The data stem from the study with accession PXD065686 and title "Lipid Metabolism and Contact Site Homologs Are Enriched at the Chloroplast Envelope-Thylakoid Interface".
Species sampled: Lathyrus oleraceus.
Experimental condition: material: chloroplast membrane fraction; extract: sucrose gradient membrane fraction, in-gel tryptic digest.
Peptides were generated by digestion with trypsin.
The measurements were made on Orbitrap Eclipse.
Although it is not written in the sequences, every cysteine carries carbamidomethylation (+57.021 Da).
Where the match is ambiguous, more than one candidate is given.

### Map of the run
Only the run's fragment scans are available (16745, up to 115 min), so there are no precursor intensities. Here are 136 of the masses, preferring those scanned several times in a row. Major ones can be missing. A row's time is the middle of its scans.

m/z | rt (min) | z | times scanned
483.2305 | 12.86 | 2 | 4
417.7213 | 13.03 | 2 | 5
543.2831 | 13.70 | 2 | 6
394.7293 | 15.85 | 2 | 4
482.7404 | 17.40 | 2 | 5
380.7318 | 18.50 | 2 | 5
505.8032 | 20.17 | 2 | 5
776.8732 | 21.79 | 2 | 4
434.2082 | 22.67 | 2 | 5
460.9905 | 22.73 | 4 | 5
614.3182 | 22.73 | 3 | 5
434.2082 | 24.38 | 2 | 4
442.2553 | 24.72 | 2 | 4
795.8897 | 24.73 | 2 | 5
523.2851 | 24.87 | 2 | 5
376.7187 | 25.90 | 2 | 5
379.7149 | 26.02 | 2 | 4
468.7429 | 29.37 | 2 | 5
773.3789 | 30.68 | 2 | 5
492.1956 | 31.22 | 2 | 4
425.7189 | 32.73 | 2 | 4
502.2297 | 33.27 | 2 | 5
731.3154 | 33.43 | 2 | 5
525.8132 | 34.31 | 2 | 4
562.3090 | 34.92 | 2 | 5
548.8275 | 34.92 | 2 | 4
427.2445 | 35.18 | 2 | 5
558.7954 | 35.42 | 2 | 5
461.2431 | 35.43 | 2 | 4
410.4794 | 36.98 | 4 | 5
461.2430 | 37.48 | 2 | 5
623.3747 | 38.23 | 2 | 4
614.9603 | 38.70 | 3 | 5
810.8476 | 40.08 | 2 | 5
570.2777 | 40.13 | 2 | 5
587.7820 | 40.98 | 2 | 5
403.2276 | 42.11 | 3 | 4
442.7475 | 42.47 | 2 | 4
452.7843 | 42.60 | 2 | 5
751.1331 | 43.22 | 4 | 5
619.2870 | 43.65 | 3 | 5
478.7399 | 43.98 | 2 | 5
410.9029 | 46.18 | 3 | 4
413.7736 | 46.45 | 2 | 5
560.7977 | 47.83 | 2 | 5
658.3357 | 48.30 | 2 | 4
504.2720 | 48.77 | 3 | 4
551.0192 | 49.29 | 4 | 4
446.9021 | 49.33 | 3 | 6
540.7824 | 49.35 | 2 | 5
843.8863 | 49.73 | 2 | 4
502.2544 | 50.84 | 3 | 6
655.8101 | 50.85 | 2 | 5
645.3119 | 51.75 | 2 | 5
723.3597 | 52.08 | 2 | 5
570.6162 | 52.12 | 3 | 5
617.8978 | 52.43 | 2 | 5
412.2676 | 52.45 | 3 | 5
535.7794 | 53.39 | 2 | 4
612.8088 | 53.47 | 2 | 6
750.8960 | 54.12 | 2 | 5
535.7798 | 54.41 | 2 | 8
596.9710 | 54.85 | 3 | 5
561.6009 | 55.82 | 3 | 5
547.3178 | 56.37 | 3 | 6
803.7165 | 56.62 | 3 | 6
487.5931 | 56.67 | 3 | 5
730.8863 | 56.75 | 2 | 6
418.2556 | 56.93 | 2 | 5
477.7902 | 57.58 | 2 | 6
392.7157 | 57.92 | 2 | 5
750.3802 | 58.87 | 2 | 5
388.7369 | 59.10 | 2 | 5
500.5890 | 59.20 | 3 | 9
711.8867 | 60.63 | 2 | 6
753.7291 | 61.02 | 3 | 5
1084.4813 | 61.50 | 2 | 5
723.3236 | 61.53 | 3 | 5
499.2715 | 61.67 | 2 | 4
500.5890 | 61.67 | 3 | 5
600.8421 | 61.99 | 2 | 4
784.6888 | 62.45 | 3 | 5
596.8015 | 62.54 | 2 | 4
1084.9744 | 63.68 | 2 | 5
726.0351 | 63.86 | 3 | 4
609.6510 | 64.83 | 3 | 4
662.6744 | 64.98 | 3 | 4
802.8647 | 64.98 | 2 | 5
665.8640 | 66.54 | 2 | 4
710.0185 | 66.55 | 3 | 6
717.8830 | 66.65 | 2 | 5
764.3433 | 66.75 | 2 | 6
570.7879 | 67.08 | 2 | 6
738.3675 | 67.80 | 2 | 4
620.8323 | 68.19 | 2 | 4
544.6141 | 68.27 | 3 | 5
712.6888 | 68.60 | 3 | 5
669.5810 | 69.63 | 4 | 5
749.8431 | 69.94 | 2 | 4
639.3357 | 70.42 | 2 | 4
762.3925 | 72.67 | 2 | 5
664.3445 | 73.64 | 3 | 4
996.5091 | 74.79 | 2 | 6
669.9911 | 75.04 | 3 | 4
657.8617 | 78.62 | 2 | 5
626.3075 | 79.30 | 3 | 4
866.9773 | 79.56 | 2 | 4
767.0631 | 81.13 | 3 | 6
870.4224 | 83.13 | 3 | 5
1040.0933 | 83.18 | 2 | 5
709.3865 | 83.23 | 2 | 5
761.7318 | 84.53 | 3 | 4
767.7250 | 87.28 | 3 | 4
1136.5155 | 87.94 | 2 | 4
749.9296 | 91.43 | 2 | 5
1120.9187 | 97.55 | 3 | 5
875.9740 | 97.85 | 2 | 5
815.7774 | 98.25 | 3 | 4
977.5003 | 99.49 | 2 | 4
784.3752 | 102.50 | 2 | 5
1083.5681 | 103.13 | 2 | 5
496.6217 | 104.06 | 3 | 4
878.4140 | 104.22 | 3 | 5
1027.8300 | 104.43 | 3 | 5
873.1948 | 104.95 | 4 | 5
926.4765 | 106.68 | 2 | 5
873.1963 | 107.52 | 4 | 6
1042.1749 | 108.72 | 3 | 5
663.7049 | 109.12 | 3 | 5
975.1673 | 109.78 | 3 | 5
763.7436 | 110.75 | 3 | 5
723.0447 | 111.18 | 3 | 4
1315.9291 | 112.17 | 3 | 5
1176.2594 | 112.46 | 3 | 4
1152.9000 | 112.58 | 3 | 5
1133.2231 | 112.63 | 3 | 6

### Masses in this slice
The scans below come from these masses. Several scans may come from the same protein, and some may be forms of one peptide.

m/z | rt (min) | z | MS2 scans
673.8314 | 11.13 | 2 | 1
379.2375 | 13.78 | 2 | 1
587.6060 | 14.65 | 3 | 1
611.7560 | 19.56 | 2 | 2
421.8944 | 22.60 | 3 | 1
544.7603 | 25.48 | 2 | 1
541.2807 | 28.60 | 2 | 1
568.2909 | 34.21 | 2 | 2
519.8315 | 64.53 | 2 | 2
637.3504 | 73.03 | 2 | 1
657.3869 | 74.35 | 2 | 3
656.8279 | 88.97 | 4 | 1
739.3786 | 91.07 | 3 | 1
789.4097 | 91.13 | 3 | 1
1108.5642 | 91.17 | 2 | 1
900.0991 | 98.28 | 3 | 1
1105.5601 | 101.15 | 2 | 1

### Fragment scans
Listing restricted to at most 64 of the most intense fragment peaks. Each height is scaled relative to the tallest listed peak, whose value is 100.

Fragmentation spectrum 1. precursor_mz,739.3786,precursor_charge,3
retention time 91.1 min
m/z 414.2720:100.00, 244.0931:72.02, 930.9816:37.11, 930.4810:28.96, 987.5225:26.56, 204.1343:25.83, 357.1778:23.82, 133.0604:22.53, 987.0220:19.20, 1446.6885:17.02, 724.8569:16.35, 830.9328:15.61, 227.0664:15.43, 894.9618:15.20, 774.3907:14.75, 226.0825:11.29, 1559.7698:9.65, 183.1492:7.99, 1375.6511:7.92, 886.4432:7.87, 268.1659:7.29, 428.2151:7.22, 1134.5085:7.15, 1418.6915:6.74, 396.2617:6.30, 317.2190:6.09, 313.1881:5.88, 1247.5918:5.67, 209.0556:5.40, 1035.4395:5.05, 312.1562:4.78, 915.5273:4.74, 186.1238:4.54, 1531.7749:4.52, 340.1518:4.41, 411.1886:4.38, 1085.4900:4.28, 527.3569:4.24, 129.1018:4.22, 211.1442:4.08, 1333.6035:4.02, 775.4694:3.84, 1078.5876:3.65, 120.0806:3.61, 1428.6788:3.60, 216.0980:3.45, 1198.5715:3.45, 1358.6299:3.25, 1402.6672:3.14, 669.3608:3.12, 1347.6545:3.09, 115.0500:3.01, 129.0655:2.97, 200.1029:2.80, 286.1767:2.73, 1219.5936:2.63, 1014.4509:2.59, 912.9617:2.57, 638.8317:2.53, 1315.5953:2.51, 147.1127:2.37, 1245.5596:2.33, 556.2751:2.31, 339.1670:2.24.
Matched peaks: imm F at 120.08, y1-H2O at 129.10, y1 at 147.11, int. IP-CO at 183.15, y2-H2O at 186.12, int. AQ at 200.10, y2 at 204.13, int. IP at 211.14, a2 at 216.10, b2-H2O at 226.08, b2-NH3 at 227.07, b2 at 244.09, int. PLG at 268.17, int. QLA at 313.19, y3 at 317.22, b3-H2O at 339.17, b3-NH3 at 340.15, b3 at 357.18, y4-H2O at 396.26, b4-NH3 at 411.19, y4 at 414.27, b4 at 428.22, y5 at 527.36, b5 at 556.28, y11++ at 638.83, b6 at 669.36, y13++ at 724.86, y14++ at 774.39, y7 at 775.47, y15++ at 830.93, y16-NH3++ at 886.44, y16++ at 894.96, y17++ at 930.48, y17++ isotope at 930.98, y18++ at 987.02, y9-H2O at 987.52
Possible identities:
  DQLAQLVGDRDDDFTIPLGK (prob. 99%)

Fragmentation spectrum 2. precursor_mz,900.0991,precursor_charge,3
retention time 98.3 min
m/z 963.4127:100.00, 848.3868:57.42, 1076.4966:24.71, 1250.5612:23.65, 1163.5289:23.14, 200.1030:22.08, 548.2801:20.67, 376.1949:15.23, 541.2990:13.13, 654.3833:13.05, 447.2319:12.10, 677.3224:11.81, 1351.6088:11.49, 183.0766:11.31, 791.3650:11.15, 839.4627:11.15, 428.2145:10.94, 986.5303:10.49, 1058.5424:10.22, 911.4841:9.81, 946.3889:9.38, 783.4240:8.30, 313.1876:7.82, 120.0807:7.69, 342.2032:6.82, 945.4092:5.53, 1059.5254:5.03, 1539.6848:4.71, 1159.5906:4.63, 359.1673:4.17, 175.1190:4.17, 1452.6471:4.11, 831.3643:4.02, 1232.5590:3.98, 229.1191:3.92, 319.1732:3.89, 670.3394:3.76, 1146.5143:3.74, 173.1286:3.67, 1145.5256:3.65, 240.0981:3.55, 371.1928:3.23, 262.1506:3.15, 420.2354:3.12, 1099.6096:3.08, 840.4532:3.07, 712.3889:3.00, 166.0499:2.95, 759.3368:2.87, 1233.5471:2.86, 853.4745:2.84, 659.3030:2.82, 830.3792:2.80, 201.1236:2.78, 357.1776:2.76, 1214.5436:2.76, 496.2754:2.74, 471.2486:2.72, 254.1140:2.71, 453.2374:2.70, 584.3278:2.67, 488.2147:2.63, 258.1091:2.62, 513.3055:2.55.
Matched peaks: imm F at 120.08, int. SI-CO at 173.13, y1 at 175.12, b2-NH3 at 183.08, b2 at 200.10, int. SI at 201.12, int. LD at 229.12, int. EQ-H2O at 240.10, int. EQ at 258.11, y2 at 262.15, b3 at 313.19, y3 at 319.17, int. LDL at 342.20, int. QLD at 357.18, y4-NH3 at 359.17, int. LEQ at 371.19, y4 at 376.19, b4 at 428.21, y5 at 447.23, int. DLLE at 471.25, a5 at 513.31, b5 at 541.30, y6 at 548.28, b6 at 654.38, y7 at 677.32, b7 at 783.42, y8 at 791.37, y9-H2O at 830.38, y9-NH3 at 831.36, y9 at 848.39, b8 at 911.48, y10-H2O at 945.41, y10-NH3 at 946.39, y10 at 963.41, b9 at 1058.54, y11 at 1076.50, y12-H2O at 1145.53, b10 at 1159.59, y12 at 1163.53, y13-H2O at 1232.56, y13 at 1250.56, y14 at 1351.61, y15 at 1452.65, y16 at 1539.68
Possible identities:
  AQLDLLEQFTSTTSSIN[+0.9840]GNETAGGSR (prob. 99%)

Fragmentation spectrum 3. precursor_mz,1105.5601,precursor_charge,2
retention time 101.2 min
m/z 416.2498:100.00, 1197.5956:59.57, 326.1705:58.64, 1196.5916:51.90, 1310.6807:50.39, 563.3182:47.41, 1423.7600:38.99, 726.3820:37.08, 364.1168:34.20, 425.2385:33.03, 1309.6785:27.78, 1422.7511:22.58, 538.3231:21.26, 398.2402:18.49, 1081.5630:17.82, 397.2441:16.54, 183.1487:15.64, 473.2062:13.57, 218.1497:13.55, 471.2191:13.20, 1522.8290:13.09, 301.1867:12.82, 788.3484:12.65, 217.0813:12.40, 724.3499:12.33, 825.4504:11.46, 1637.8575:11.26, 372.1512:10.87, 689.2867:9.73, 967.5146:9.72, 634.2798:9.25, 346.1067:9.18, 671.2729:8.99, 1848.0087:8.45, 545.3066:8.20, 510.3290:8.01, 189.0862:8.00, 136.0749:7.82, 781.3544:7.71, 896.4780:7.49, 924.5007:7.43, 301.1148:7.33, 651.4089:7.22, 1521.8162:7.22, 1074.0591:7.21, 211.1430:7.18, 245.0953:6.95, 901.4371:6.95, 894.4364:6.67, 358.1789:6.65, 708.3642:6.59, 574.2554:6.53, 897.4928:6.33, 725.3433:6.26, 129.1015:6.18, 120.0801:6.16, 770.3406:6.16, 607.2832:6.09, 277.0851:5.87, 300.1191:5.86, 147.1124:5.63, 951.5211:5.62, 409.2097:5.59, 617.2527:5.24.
Matched peaks: imm F at 120.08, y1-H2O at 129.10, imm Y at 136.07, y1 at 147.11, int. PL-CO at 183.15, a2 at 189.09, int. PL at 211.14, b2 at 217.08, y2 at 218.15, int. M[+15.9949]P at 245.10, int. EM[+15.9949] at 277.09, b3-CH4SO at 300.12, int. N[+0.9840]NA at 301.11, y3-H2O at 301.19, int. PLD at 326.17, b3-H2O at 346.11, int. M[+15.9949]PL at 358.18, b3 at 364.12, int. N[+0.9840]NAA at 372.15, y4-H2O at 398.24, y4 at 416.25, int. PLDV at 425.24, int. M[+15.9949]PLD at 473.21, int. PLDVL at 538.32, y5-H2O at 545.31, y5 at 563.32, b5 at 574.26, int. PLDVLI at 651.41, b6-H2O at 671.27, b6 at 689.29, y6-H2O at 708.36, b7-CH4SO at 724.35, y6 at 726.38, b7-H2O at 770.34, b7 at 788.35, y7 at 825.45, y8 at 896.48, b8 at 901.44, y9 at 967.51, y10 at 1081.56, y11 at 1196.59, y11 isotope at 1197.60, y12 at 1309.68, y13 at 1422.75, y13 isotope at 1423.76, y14 at 1521.82, y14 isotope at 1522.83
Possible identities:
  SEM[+15.9949]PLDVLIN[+0.9840]NAAVYFPTAK (prob. 98%)

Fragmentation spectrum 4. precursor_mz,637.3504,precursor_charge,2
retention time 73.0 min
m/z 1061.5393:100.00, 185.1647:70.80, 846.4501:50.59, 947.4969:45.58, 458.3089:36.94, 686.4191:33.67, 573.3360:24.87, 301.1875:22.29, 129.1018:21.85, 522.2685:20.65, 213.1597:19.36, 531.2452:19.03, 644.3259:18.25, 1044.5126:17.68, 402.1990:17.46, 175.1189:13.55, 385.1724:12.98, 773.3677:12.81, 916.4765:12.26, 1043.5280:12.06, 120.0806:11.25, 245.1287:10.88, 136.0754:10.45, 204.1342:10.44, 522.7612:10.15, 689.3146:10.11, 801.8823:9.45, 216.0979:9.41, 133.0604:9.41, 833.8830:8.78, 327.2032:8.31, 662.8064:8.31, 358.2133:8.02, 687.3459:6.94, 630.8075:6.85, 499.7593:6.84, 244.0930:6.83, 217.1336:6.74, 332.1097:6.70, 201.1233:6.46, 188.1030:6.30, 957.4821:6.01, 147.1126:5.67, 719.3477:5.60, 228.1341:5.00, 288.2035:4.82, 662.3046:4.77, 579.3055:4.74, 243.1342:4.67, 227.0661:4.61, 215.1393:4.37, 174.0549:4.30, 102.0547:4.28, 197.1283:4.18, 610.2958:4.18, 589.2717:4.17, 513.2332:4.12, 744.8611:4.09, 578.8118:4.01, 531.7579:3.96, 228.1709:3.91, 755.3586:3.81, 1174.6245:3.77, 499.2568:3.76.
Matched peaks: y1 at 175.12, a2 at 185.16, int. NT-CO at 188.10, b2 at 213.16, int. NT at 216.10, int. IN at 228.13, y2 at 288.20, b3 at 327.20, y4 at 458.31, y9-H2O++ at 522.27, y9-NH3++ at 522.76, y5 at 573.34, y10-H2O++ at 578.81, y10-NH3++ at 579.31, y6 at 686.42, y7 at 846.45, y8 at 947.50, y9-H2O at 1043.53, y9-NH3 at 1044.51, y9 at 1061.54, y10 at 1174.62
Possible identities:
  VINTCLDGLIR (prob. 99%)

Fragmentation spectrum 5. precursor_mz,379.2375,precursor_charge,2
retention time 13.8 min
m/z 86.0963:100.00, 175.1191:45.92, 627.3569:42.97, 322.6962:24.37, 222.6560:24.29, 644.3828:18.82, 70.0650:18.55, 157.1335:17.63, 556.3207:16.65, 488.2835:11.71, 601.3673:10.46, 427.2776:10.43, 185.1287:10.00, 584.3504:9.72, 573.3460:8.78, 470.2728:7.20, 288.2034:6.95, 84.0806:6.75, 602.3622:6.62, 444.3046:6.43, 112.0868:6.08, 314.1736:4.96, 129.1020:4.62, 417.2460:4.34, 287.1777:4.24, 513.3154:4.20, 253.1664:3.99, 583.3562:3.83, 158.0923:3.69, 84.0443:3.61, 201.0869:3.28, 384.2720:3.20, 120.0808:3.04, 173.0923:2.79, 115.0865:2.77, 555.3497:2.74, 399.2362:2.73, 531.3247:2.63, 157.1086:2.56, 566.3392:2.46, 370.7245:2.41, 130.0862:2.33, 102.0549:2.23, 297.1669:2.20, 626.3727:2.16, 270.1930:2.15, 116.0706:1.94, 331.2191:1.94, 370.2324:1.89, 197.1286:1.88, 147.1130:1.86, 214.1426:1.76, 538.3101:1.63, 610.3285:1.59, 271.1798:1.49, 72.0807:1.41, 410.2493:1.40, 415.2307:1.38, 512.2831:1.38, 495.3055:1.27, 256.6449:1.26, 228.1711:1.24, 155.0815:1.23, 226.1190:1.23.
Matched peaks: imm K-NH3 at 84.08, imm L/I at 86.10, imm R-NH3 at 112.09, y1-H2O at 157.11, y1-NH3 at 158.09, y1 at 175.12, b3-H2O at 253.17, y2-H2O at 270.19, b3 at 271.18, y2 at 288.20, precursor-H2O++ at 370.23, precursor-NH3++ at 370.72, b5 at 399.24, b6 at 470.27, b7 at 583.36
Possible identities:
  KAAAGAIR (prob. 55%)
  none of these (prob. 45%)

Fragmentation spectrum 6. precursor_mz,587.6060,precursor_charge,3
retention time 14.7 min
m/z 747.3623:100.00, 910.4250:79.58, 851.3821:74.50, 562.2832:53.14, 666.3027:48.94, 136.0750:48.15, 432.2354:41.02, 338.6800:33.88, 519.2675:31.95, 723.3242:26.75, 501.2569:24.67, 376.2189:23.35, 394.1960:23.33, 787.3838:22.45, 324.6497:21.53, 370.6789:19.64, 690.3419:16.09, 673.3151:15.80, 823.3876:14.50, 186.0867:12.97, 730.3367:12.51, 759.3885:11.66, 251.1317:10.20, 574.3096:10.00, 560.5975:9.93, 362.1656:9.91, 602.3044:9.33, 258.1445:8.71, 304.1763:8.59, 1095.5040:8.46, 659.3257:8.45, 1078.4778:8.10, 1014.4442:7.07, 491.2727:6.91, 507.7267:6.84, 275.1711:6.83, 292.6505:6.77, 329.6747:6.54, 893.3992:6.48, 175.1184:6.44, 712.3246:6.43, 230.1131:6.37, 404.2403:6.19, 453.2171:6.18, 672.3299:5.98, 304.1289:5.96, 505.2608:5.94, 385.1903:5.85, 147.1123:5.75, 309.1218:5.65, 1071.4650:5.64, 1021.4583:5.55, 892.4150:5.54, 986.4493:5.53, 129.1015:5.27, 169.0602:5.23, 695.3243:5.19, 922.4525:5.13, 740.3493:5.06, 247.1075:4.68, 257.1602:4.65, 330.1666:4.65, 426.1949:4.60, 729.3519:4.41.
Matched peaks: y1-H2O at 129.10, imm Y at 136.08, y1 at 147.11, int. GQ at 186.09, int. TQ at 230.11, b4-H2O++ at 251.13, y2-H2O at 257.16, y2-NH3 at 258.14, y2 at 275.17, b2 at 304.18, b5-H2O++ at 324.65, b6++ at 362.17, y3 at 376.22, a3 at 404.24, b7++ at 426.19, b3 at 432.24, a4 at 491.27, b4-H2O at 501.26, y4 at 505.26, b8++ at 507.73, b4 at 519.27, y5 at 562.28, b5-CH4SO at 602.30, b6-CH4SO at 659.33, b5 at 666.30, y6-H2O at 672.33, y6-NH3 at 673.32, y6 at 690.34, a6 at 695.32, b6 at 723.32, y7-H2O at 729.35, y7-NH3 at 730.34, y7 at 747.36, b7-CH4SO at 787.38, a7 at 823.39, b7 at 851.38, y8-H2O at 892.42, y8-NH3 at 893.40, y8 at 910.43, a8 at 986.45, b8 at 1014.44, y9-NH3 at 1021.46, b9 at 1071.47, y10-NH3 at 1078.48, y10 at 1095.50
Possible identities:
  RFQSM[+15.9949]GQYGQGETQK (prob. 99%)

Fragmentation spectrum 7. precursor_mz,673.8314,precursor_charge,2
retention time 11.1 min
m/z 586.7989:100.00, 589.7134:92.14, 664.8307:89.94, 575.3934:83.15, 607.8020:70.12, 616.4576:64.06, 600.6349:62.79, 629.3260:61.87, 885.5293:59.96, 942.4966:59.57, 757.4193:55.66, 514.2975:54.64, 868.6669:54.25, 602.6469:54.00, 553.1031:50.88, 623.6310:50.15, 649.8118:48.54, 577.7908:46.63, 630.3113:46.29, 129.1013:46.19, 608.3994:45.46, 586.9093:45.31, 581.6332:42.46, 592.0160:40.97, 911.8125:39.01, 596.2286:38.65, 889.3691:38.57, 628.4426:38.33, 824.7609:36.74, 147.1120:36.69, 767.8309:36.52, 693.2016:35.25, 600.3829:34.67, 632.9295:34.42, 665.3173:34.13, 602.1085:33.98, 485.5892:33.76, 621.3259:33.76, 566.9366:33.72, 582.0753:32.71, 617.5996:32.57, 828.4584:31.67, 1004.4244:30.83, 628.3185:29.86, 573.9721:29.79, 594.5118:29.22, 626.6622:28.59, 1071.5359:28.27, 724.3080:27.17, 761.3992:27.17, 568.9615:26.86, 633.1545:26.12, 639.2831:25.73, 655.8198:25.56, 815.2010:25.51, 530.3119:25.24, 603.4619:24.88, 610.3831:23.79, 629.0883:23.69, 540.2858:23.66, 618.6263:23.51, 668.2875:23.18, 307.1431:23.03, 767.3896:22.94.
Matched peaks: y1-H2O at 129.10, y1 at 147.11, y6 at 514.30, y12-H2O++ at 577.79, y12++ at 586.80, y7 at 629.33, y13++ at 630.31, precursor-H2O++ at 664.83, precursor-NH3++ at 665.32, y8 at 757.42, y9 at 828.46, y10 at 942.50, b11 at 1004.42, y11 at 1071.54
Possible identities:
  SSTENAKN[+0.9840]GGGPVK (prob. 99%)

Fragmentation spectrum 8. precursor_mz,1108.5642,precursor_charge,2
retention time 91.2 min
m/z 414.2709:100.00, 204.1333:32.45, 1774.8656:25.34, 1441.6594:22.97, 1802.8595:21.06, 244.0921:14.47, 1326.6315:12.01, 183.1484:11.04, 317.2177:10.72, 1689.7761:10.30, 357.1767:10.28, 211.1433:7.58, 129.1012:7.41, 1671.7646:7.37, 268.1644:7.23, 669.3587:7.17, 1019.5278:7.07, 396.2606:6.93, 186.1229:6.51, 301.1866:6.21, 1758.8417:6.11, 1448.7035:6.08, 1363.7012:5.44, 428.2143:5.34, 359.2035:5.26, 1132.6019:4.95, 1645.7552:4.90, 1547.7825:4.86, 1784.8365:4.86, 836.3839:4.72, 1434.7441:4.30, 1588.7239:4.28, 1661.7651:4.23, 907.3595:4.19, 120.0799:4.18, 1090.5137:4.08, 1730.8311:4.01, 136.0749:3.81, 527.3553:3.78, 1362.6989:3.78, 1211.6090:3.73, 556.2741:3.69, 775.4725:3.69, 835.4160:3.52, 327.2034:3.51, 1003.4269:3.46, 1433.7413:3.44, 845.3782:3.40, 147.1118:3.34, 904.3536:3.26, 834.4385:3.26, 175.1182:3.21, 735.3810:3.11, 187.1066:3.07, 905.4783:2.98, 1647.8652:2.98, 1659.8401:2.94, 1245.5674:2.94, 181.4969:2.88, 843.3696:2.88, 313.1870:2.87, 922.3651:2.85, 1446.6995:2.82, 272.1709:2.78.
Same neutral mass as scan 1, at another charge and at about the same time. Shared peaks include that scan's b5, b6, y1, y2, y3, y4, y5 and y7.
Matched peaks: imm F at 120.08, y1-H2O at 129.10, y1 at 147.11, int. IP-CO at 183.15, y2-H2O at 186.12, y2-NH3 at 187.11, y2 at 204.13, int. IP at 211.14, b2 at 244.09, int. PLG at 268.16, int. QLA at 313.19, y3 at 317.22, b3 at 357.18, y4-H2O at 396.26, y4 at 414.27, b4 at 428.21, y5 at 527.36, b5 at 556.27, b6 at 669.36, y7 at 775.47, b15-H2O++ at 836.38, b11 at 1211.61, b12 at 1326.63, b13 at 1441.66, y13 at 1448.70, y14 at 1547.78, b14 at 1588.72, b15-H2O at 1671.76, b15 at 1689.78, a16 at 1774.87, b16-H2O at 1784.84, b16 at 1802.86
Possible identities:
  DQLAQLVGDRDDDFTIPLGK (prob. 99%)

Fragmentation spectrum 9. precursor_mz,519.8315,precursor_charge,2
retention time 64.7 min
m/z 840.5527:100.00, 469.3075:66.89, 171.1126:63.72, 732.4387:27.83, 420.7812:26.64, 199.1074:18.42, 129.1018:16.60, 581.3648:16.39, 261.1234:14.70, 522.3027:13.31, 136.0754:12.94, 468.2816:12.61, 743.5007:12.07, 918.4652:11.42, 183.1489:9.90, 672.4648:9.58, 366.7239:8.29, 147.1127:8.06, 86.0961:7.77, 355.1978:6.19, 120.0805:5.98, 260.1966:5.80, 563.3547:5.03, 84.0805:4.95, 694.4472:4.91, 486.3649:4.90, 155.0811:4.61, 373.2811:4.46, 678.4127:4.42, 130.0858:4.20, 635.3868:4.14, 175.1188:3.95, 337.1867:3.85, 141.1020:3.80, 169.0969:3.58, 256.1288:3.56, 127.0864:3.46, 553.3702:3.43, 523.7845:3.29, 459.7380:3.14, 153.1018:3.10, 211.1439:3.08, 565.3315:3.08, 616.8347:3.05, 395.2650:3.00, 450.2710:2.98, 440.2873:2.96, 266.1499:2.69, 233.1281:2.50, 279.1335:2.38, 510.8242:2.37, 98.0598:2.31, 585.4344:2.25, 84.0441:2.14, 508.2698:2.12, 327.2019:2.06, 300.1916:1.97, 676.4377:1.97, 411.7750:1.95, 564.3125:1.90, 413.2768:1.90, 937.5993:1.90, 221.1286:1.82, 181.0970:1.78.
Matched peaks: imm K-NH3 at 84.08, imm L/I at 86.10, y1-H2O at 129.10, y1-NH3 at 130.09, int. PA-CO at 141.10, y1 at 147.11, int. PA at 169.10, a2 at 171.11, b2-H2O at 181.10, b2 at 199.11, int. PAS at 256.13, y2 at 260.20, int. PPA at 266.15, int. SVL at 300.19, int. PASV at 355.20, y3 at 373.28, y8-H2O++ at 411.78, int. SVLL at 413.28, y8++ at 420.78, int. PASVL at 468.28, y9++ at 469.31, y4 at 486.36, precursor-H2O++ at 510.82, int. PPASVL at 565.33, int. PASVLL at 581.36, y5 at 585.43, y6 at 672.46, y7 at 743.50, y8 at 840.55, y9 at 937.60
Possible identities:
  TPPASVLLLK (prob. 99%)

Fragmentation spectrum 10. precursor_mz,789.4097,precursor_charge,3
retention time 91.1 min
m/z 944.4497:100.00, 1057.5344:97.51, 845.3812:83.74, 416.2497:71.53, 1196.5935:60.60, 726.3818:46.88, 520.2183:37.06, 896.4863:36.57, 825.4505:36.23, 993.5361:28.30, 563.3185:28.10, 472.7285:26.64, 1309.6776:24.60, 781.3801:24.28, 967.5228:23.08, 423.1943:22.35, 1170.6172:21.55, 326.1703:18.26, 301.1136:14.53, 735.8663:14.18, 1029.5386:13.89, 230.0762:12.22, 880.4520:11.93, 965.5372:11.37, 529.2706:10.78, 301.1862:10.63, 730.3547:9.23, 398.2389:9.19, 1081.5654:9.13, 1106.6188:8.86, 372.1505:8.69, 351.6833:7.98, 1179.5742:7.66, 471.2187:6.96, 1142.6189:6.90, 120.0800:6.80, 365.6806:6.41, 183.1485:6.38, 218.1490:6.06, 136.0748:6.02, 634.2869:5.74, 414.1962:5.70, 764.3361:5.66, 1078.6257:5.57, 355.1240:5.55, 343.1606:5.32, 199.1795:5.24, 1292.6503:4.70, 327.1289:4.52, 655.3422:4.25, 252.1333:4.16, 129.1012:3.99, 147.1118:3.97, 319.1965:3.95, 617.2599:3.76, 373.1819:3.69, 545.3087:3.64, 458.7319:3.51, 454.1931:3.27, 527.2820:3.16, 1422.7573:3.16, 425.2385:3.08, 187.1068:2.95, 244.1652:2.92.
Relative to scan 3, the neutral mass is about 156.10 Da heavier. Recurring here: scan 3's y6, y7, y8, y9, y10, y11, y12 and y13. Moved by the same mass: scan 3's b2 to 373.18 (b3 here), b3 to 520.22 (b4 here), b5 to 730.35 (b6 here), b6 to 845.38 (b7 here), b7 to 944.45 (b8 here).
Matched peaks: imm F at 120.08, y1-H2O at 129.10, imm Y at 136.07, y1 at 147.11, y2 at 218.15, int. N[+0.9840]N at 230.08, int. N[+0.9840]NA at 301.11, y3-H2O at 301.19, y3 at 319.20, int. PLD at 326.17, int. IN[+0.9840]N at 343.16, b6++ at 365.68, int. N[+0.9840]NAA at 372.15, b3 at 373.18, y4-H2O at 398.24, int. IN[+0.9840]NA at 414.20, y4 at 416.25, b7++ at 423.19, int. PLDV at 425.24, b8++ at 472.73, b4 at 520.22, b9++ at 529.27, y5-H2O at 545.31, y5 at 563.32, y12++ at 655.34, y6 at 726.38, b6 at 730.35, b13++ at 735.87, b7-CH4SO at 781.38, y7 at 825.45, b7 at 845.38, b8-CH4SO at 880.45, y8 at 896.49, b8 at 944.45, y9 at 967.52, b9-CH4SO at 993.54, a9 at 1029.54, b9 at 1057.53, y10 at 1081.57, b10-CH4SO at 1106.62, a10 at 1142.62, b10 at 1170.62, y11-NH3 at 1179.57, y11 at 1196.59, y12-NH3 at 1292.65, y12 at 1309.68, y13 at 1422.76
Possible identities:
  RSEM[+15.9949]PLDVLIN[+0.9840]NAAVYFPTAK (prob. 90%)
  RSEM[+15.9949]PLDVLINN[+0.9840]AAVYFPTAK (prob. 10%)
The doubt is over which residue is modified.

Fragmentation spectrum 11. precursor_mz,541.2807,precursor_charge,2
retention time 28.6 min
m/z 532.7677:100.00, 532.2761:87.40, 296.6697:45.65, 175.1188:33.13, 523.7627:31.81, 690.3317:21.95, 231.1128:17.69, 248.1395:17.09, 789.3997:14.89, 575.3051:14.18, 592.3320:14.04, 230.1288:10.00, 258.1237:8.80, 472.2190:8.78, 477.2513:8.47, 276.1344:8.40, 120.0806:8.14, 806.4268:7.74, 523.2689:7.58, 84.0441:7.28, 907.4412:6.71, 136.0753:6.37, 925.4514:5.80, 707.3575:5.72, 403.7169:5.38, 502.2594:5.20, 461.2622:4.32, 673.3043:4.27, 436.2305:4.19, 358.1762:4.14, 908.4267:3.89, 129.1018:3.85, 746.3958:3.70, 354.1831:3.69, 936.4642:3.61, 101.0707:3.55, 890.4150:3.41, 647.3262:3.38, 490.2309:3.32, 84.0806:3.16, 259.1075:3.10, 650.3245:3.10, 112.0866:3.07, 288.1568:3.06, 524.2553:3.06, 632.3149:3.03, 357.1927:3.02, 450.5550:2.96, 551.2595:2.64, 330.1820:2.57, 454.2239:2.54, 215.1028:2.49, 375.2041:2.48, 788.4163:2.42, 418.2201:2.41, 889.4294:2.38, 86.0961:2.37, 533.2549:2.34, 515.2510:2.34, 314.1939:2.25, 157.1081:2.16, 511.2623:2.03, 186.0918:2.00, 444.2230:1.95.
Matched peaks: imm Q-NH3 at 84.04, a1 at 101.07, imm R-NH3 at 112.09, imm F at 120.08, y1-H2O at 157.11, y1 at 175.12, int. VD at 215.10, a2 at 248.14, b2-H2O at 258.12, b2-NH3 at 259.11, b2 at 276.13, y4-NH3++ at 288.16, y4++ at 296.67, y2-NH3 at 314.19, y5++ at 354.18, b3-H2O at 357.19, b3-NH3 at 358.18, b3 at 375.20, y6++ at 403.72, int. NFR at 418.22, b7++ at 454.22, y3-NH3 at 461.26, b4-H2O at 472.22, y7++ at 477.25, b4 at 490.23, precursor-H2O++ at 532.28, precursor-NH3++ at 532.77, y4-NH3 at 575.31, y4 at 592.33, y5-NH3 at 690.33, y5 at 707.36, y6-H2O at 788.42, y6-NH3 at 789.40, y6 at 806.43, b7-H2O at 889.43, b7-NH3 at 890.42, b7 at 907.44, y7-NH3 at 936.46
Possible identities:
  QFVDNFRR (prob. 99%)

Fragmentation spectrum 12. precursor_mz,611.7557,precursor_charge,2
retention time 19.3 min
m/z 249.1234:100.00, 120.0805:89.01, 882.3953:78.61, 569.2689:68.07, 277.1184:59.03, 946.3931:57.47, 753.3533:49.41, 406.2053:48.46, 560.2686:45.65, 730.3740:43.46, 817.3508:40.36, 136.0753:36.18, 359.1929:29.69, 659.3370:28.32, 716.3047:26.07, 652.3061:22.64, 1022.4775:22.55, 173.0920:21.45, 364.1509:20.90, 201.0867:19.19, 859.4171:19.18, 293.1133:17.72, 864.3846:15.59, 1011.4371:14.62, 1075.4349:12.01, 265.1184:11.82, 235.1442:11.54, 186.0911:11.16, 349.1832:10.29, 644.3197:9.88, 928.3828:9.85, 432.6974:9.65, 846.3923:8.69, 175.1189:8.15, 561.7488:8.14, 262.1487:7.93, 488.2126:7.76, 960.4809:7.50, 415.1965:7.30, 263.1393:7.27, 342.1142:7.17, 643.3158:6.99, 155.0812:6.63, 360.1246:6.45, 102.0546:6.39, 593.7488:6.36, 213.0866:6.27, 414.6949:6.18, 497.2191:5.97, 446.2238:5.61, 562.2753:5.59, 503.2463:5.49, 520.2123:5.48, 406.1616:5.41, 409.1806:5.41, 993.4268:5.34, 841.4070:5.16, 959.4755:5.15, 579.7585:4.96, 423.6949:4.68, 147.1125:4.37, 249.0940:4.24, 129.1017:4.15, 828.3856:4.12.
Matched peaks: imm E at 102.05, imm F at 120.08, imm Y at 136.08, y1 at 175.12, a2 at 249.12, y2 at 262.15, b2 at 277.12, y3 at 349.18, b3 at 406.16, y4 at 406.21, y7++ at 409.18, y5 at 569.27, precursor-CH4SO++ at 579.76, y6-CH4SO at 652.31, y6 at 716.30, y7-CH4SO at 753.35, y7 at 817.35, y8-CH4SO at 882.40, y8-H2O at 928.38, y8 at 946.39, y9-CH4SO at 1011.44, y9 at 1075.43
Possible identities:
  FEETM[+15.9949]YGSSR (prob. 99%)
Apparently also in the isolation window: AEYEAVGGSPDK (2+, m/z 611.78): y1 at 147.11, b2 at 201.09, y3 at 359.19, b3 at 364.15, y4 at 446.22, y5 at 503.25, y6 at 560.27, y7 at 659.34, y8 at 730.37, y9 at 859.42, y10 at 1022.48

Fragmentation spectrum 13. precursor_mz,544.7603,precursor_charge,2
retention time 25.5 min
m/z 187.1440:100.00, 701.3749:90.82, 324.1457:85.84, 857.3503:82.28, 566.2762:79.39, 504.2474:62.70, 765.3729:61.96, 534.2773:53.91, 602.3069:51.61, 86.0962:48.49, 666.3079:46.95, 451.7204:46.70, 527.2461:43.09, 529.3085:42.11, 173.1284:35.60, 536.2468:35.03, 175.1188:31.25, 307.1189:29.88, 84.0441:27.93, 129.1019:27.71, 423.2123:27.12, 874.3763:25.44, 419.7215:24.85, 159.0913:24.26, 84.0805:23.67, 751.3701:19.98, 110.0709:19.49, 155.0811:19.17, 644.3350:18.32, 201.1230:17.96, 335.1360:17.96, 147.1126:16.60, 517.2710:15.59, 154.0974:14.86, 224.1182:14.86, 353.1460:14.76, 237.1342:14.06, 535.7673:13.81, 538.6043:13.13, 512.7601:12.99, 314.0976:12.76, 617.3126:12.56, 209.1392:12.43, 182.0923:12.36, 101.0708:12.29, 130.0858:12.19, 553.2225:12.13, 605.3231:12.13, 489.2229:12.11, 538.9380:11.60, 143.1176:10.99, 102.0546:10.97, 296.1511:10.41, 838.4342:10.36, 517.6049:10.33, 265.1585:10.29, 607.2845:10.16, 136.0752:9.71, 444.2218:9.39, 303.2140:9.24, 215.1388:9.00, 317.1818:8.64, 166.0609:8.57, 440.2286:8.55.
Matched peaks: imm L/I at 86.10, imm H at 110.07, imm W at 159.09, y1 at 175.12, a2 at 296.15, b2 at 324.15, y7-CH4SO++ at 419.72, b3 at 423.21, y7++ at 451.72, y4-CH4SO at 489.22, precursor-CH4SO++ at 512.76, precursor-NH3++ at 536.25, y4 at 553.22, y5-CH4SO at 602.31, y5 at 666.31, y6-CH4SO at 701.37, y6 at 765.37, y7-CH4SO at 838.43
Possible identities:
  WHVIM[+15.9949]ACR (prob. 99%)

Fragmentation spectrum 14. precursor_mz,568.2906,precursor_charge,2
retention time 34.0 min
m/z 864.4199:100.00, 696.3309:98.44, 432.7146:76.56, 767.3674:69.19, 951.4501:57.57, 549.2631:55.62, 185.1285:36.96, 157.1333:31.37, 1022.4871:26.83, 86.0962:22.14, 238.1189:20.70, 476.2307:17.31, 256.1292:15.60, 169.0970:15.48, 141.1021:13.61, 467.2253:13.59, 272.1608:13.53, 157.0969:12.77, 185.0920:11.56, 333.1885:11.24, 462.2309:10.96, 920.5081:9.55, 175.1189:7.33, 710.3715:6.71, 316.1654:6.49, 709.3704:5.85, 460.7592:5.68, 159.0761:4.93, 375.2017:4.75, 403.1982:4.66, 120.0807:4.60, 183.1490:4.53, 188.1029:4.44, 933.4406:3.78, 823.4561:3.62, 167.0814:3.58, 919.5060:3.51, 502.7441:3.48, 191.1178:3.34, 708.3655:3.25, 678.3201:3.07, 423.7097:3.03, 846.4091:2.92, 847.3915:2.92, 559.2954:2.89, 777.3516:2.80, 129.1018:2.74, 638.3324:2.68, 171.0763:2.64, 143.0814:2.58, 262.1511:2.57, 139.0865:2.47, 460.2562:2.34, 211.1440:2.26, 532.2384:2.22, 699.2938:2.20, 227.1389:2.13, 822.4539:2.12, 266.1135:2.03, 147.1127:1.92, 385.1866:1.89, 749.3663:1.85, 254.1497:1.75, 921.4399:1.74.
Matched peaks: imm L/I at 86.10, imm F at 120.08, int. PA-CO at 141.10, int. SP-CO at 157.10, a2 at 157.13, int. AS at 159.08, int. SP-H2O at 167.08, int. PA at 169.10, y1 at 175.12, int. SP at 185.09, b2 at 185.13, int. ASP-H2O at 238.12, b3-H2O at 254.15, int. ASP at 256.13, y2 at 262.15, b3 at 272.16, y3-NH3 at 316.17, y3 at 333.19, int. SPAF at 403.20, y8-H2O++ at 423.71, y8++ at 432.71, y4 at 462.23, y9-H2O++ at 467.23, y9++ at 476.23, y10-H2O++ at 502.74, y5-NH3 at 532.24, y5 at 549.26, y6-H2O at 678.32, y6 at 696.33, y7 at 767.37, y8-H2O at 846.41, y8-NH3 at 847.39, y8 at 864.42, y9-H2O at 933.44, y9 at 951.45, y10 at 1022.49
Possible identities:
  IASPAFSEASR (prob. 99%)

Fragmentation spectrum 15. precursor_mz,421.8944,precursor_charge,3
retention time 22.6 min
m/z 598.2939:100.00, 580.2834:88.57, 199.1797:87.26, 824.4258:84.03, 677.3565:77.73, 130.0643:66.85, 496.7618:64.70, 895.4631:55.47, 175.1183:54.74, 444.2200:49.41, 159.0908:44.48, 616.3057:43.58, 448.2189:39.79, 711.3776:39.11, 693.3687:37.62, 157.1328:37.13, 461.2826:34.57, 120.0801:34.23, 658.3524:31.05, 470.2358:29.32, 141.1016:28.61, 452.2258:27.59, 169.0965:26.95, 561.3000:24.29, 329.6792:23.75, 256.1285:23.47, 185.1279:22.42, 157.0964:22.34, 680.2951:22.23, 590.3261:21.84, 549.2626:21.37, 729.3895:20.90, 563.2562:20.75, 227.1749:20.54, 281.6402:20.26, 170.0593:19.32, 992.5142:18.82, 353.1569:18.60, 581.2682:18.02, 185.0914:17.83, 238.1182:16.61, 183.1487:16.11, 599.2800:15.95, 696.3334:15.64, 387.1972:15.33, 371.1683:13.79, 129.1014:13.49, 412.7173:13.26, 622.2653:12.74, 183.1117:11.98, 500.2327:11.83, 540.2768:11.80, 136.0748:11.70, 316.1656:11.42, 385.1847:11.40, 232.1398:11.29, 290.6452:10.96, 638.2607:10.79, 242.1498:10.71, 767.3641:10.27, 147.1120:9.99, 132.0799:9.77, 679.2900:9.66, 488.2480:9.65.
Against scan 14, the neutral mass is about 128.09 Da heavier. Shared peaks include scan 14's b2. Moved by the same mass: scan 14's y3 to 461.28 (y4 here), y4 to 590.33 (y5 here), y5 to 677.36 (y6 here), y6 to 824.43 (y7 here), y7 to 895.46 (y8 here).
Matched peaks: imm F at 120.08, y1-H2O at 129.10, y1 at 147.11, a2 at 157.13, b2 at 185.13, int. ASP-H2O at 238.12, int. ASP at 256.13, int. PAF at 316.17, y7++ at 412.72, int. EASR at 444.22, y4 at 461.28, y9-NH3++ at 488.25, y9++ at 496.76, y10++ at 540.28, y5 at 590.33, y6 at 677.36, y7 at 824.43, y8 at 895.46, y9 at 992.51
Possible identities:
  IASPAFSEASRK (prob. 99%)

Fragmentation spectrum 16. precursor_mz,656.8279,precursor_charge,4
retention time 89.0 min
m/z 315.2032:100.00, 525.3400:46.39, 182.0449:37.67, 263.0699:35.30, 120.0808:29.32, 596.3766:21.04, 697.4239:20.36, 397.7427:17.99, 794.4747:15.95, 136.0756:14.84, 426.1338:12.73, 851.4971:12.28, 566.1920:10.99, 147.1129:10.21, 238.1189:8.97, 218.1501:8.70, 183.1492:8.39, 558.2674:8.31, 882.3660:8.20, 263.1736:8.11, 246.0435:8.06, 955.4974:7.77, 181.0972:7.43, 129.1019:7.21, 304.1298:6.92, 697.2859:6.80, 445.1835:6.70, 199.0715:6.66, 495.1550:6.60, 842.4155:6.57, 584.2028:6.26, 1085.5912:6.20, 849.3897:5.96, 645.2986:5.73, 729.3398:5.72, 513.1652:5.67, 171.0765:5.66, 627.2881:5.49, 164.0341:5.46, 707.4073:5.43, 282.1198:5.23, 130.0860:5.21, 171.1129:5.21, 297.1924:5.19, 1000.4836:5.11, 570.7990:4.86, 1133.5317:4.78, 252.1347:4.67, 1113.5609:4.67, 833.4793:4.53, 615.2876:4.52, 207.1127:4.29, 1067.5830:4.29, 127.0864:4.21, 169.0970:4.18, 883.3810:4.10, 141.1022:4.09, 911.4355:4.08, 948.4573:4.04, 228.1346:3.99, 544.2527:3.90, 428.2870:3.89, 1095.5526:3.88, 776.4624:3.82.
Matched peaks: -
Possible identities: no reliable match

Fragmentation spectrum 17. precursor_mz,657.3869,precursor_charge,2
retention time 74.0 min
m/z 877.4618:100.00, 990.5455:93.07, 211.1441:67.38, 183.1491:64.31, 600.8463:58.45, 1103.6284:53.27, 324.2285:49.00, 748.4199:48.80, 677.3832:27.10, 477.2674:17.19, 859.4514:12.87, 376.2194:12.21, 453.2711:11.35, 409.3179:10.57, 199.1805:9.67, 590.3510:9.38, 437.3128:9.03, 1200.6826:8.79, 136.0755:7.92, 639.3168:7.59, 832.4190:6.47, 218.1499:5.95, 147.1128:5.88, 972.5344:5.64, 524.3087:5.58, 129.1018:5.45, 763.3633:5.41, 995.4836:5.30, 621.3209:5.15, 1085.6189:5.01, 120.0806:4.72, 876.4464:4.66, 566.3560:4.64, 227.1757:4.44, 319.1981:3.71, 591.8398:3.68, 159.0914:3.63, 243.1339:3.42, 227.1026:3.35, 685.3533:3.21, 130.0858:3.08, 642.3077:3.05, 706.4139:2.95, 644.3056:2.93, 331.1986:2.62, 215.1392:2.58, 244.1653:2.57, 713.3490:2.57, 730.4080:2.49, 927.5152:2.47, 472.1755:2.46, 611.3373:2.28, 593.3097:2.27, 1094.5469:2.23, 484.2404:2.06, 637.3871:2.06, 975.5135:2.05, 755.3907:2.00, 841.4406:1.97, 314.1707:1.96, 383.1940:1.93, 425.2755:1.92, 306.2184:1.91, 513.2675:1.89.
Matched peaks: y1-H2O at 129.10, y1-NH3 at 130.09, y1 at 147.11, a2 at 183.15, int. LI-CO at 199.18, b2 at 211.14, int. LT at 215.14, y2 at 218.15, int. LI at 227.18, int. IE at 243.13, b3-H2O at 306.22, int. IEA at 314.17, y3 at 319.20, b3 at 324.23, y4 at 376.22, a4 at 409.32, b4 at 437.31, int. PLIE at 453.27, y5 at 477.27, int. PLIEA at 524.31, b5 at 566.36, y6 at 590.35, y12-H2O++ at 591.84, y12++ at 600.85, int. PLIEAS at 611.34, b6 at 637.39, y7 at 677.38, b7-H2O at 706.41, y8-H2O at 730.41, y8 at 748.42, y9-H2O at 859.45, y9 at 877.46, y10-H2O at 972.53, y10 at 990.55, y11-H2O at 1085.62, y11 at 1103.63, y12 at 1200.68
Possible identities:
  LPLIEASLTGTAK (prob. 99%)

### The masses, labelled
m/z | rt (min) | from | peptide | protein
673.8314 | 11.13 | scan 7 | SSTENAKN[+0.9840]GGGPVK | Allyl alcohol dehydrogenase-like protein (A0A9D4YIK9)
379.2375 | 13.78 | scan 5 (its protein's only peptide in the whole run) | KAAAGAIR (uncertain) | Uncharacterized protein (A0A9D5AP37), if the peptide is right (rests on one peptide)
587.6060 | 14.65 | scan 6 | RFQSM[+15.9949]GQYGQGETQK | LOW protein: ammonium transporter 1-like protein (A0A9D4WAY2)
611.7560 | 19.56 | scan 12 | FEETM[+15.9949]YGSSR | Sedoheptulose-1,7-bisphosphatase, chloroplastic (A0A9D4WVP7)
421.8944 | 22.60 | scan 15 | IASPAFSEASRK | Rhodanese domain-containing protein (A0A9D5ARN7)
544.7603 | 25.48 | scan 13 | WHVIM[+15.9949]ACR | 3PCR
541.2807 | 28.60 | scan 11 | QFVDNFRR | 3PCR
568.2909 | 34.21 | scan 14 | IASPAFSEASR | Rhodanese domain-containing protein (A0A9D5ARN7)
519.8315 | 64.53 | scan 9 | TPPASVLLLK | Large ribosomal subunit protein uL11c (A0A9D5AIF5)
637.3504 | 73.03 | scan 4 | VINTCLDGLIR | CYP97B1
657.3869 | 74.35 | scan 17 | LPLIEASLTGTAK | LOW protein: ammonium transporter 1-like protein (A0A9D4WAY2)
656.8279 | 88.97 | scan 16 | unassigned | -
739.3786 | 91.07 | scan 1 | DQLAQLVGDRDDDFTIPLGK | Uncharacterized protein (A0A9D4Y549)
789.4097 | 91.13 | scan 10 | RSEM[+15.9949]PLDVLIN[+0.9840]NAAVYFPTAK (site uncertain) | 3PCR
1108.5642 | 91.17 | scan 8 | DQLAQLVGDRDDDFTIPLGK | Uncharacterized protein (A0A9D4Y549)
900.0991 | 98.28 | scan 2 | AQLDLLEQFTSTTSSIN[+0.9840]GNETAGGSR | Uncharacterized protein (A0A9D4Y549)
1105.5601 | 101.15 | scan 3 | SEM[+15.9949]PLDVLIN[+0.9840]NAAVYFPTAK | 3PCR

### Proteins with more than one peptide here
- Scans 1, 2 and 8: 2 peptides of Uncharacterized protein (KIW84_020459, A0A9D4Y549). These scans cover residues 67-92 and 98-117 of its 181 residues.
- Scans 3, 10, 11 and 13: 4 peptides of Protochlorophyllide reductase, chloroplastic (3PCR, Q01289). These scans cover residues 112-119 and 153-180 of its 399 residues.
- Scans 6 and 17: 2 peptides of LOW protein: ammonium transporter 1-like protein (KIW84_063833, A0A9D4WAY2). These scans cover residues 151-163 and 176-190 of its 313 residues.
- Scans 14 and 15: 2 peptides of Rhodanese domain-containing protein (KIW84_041506, A0A9D5ARN7). These scans cover residues 122-133 of its 389 residues.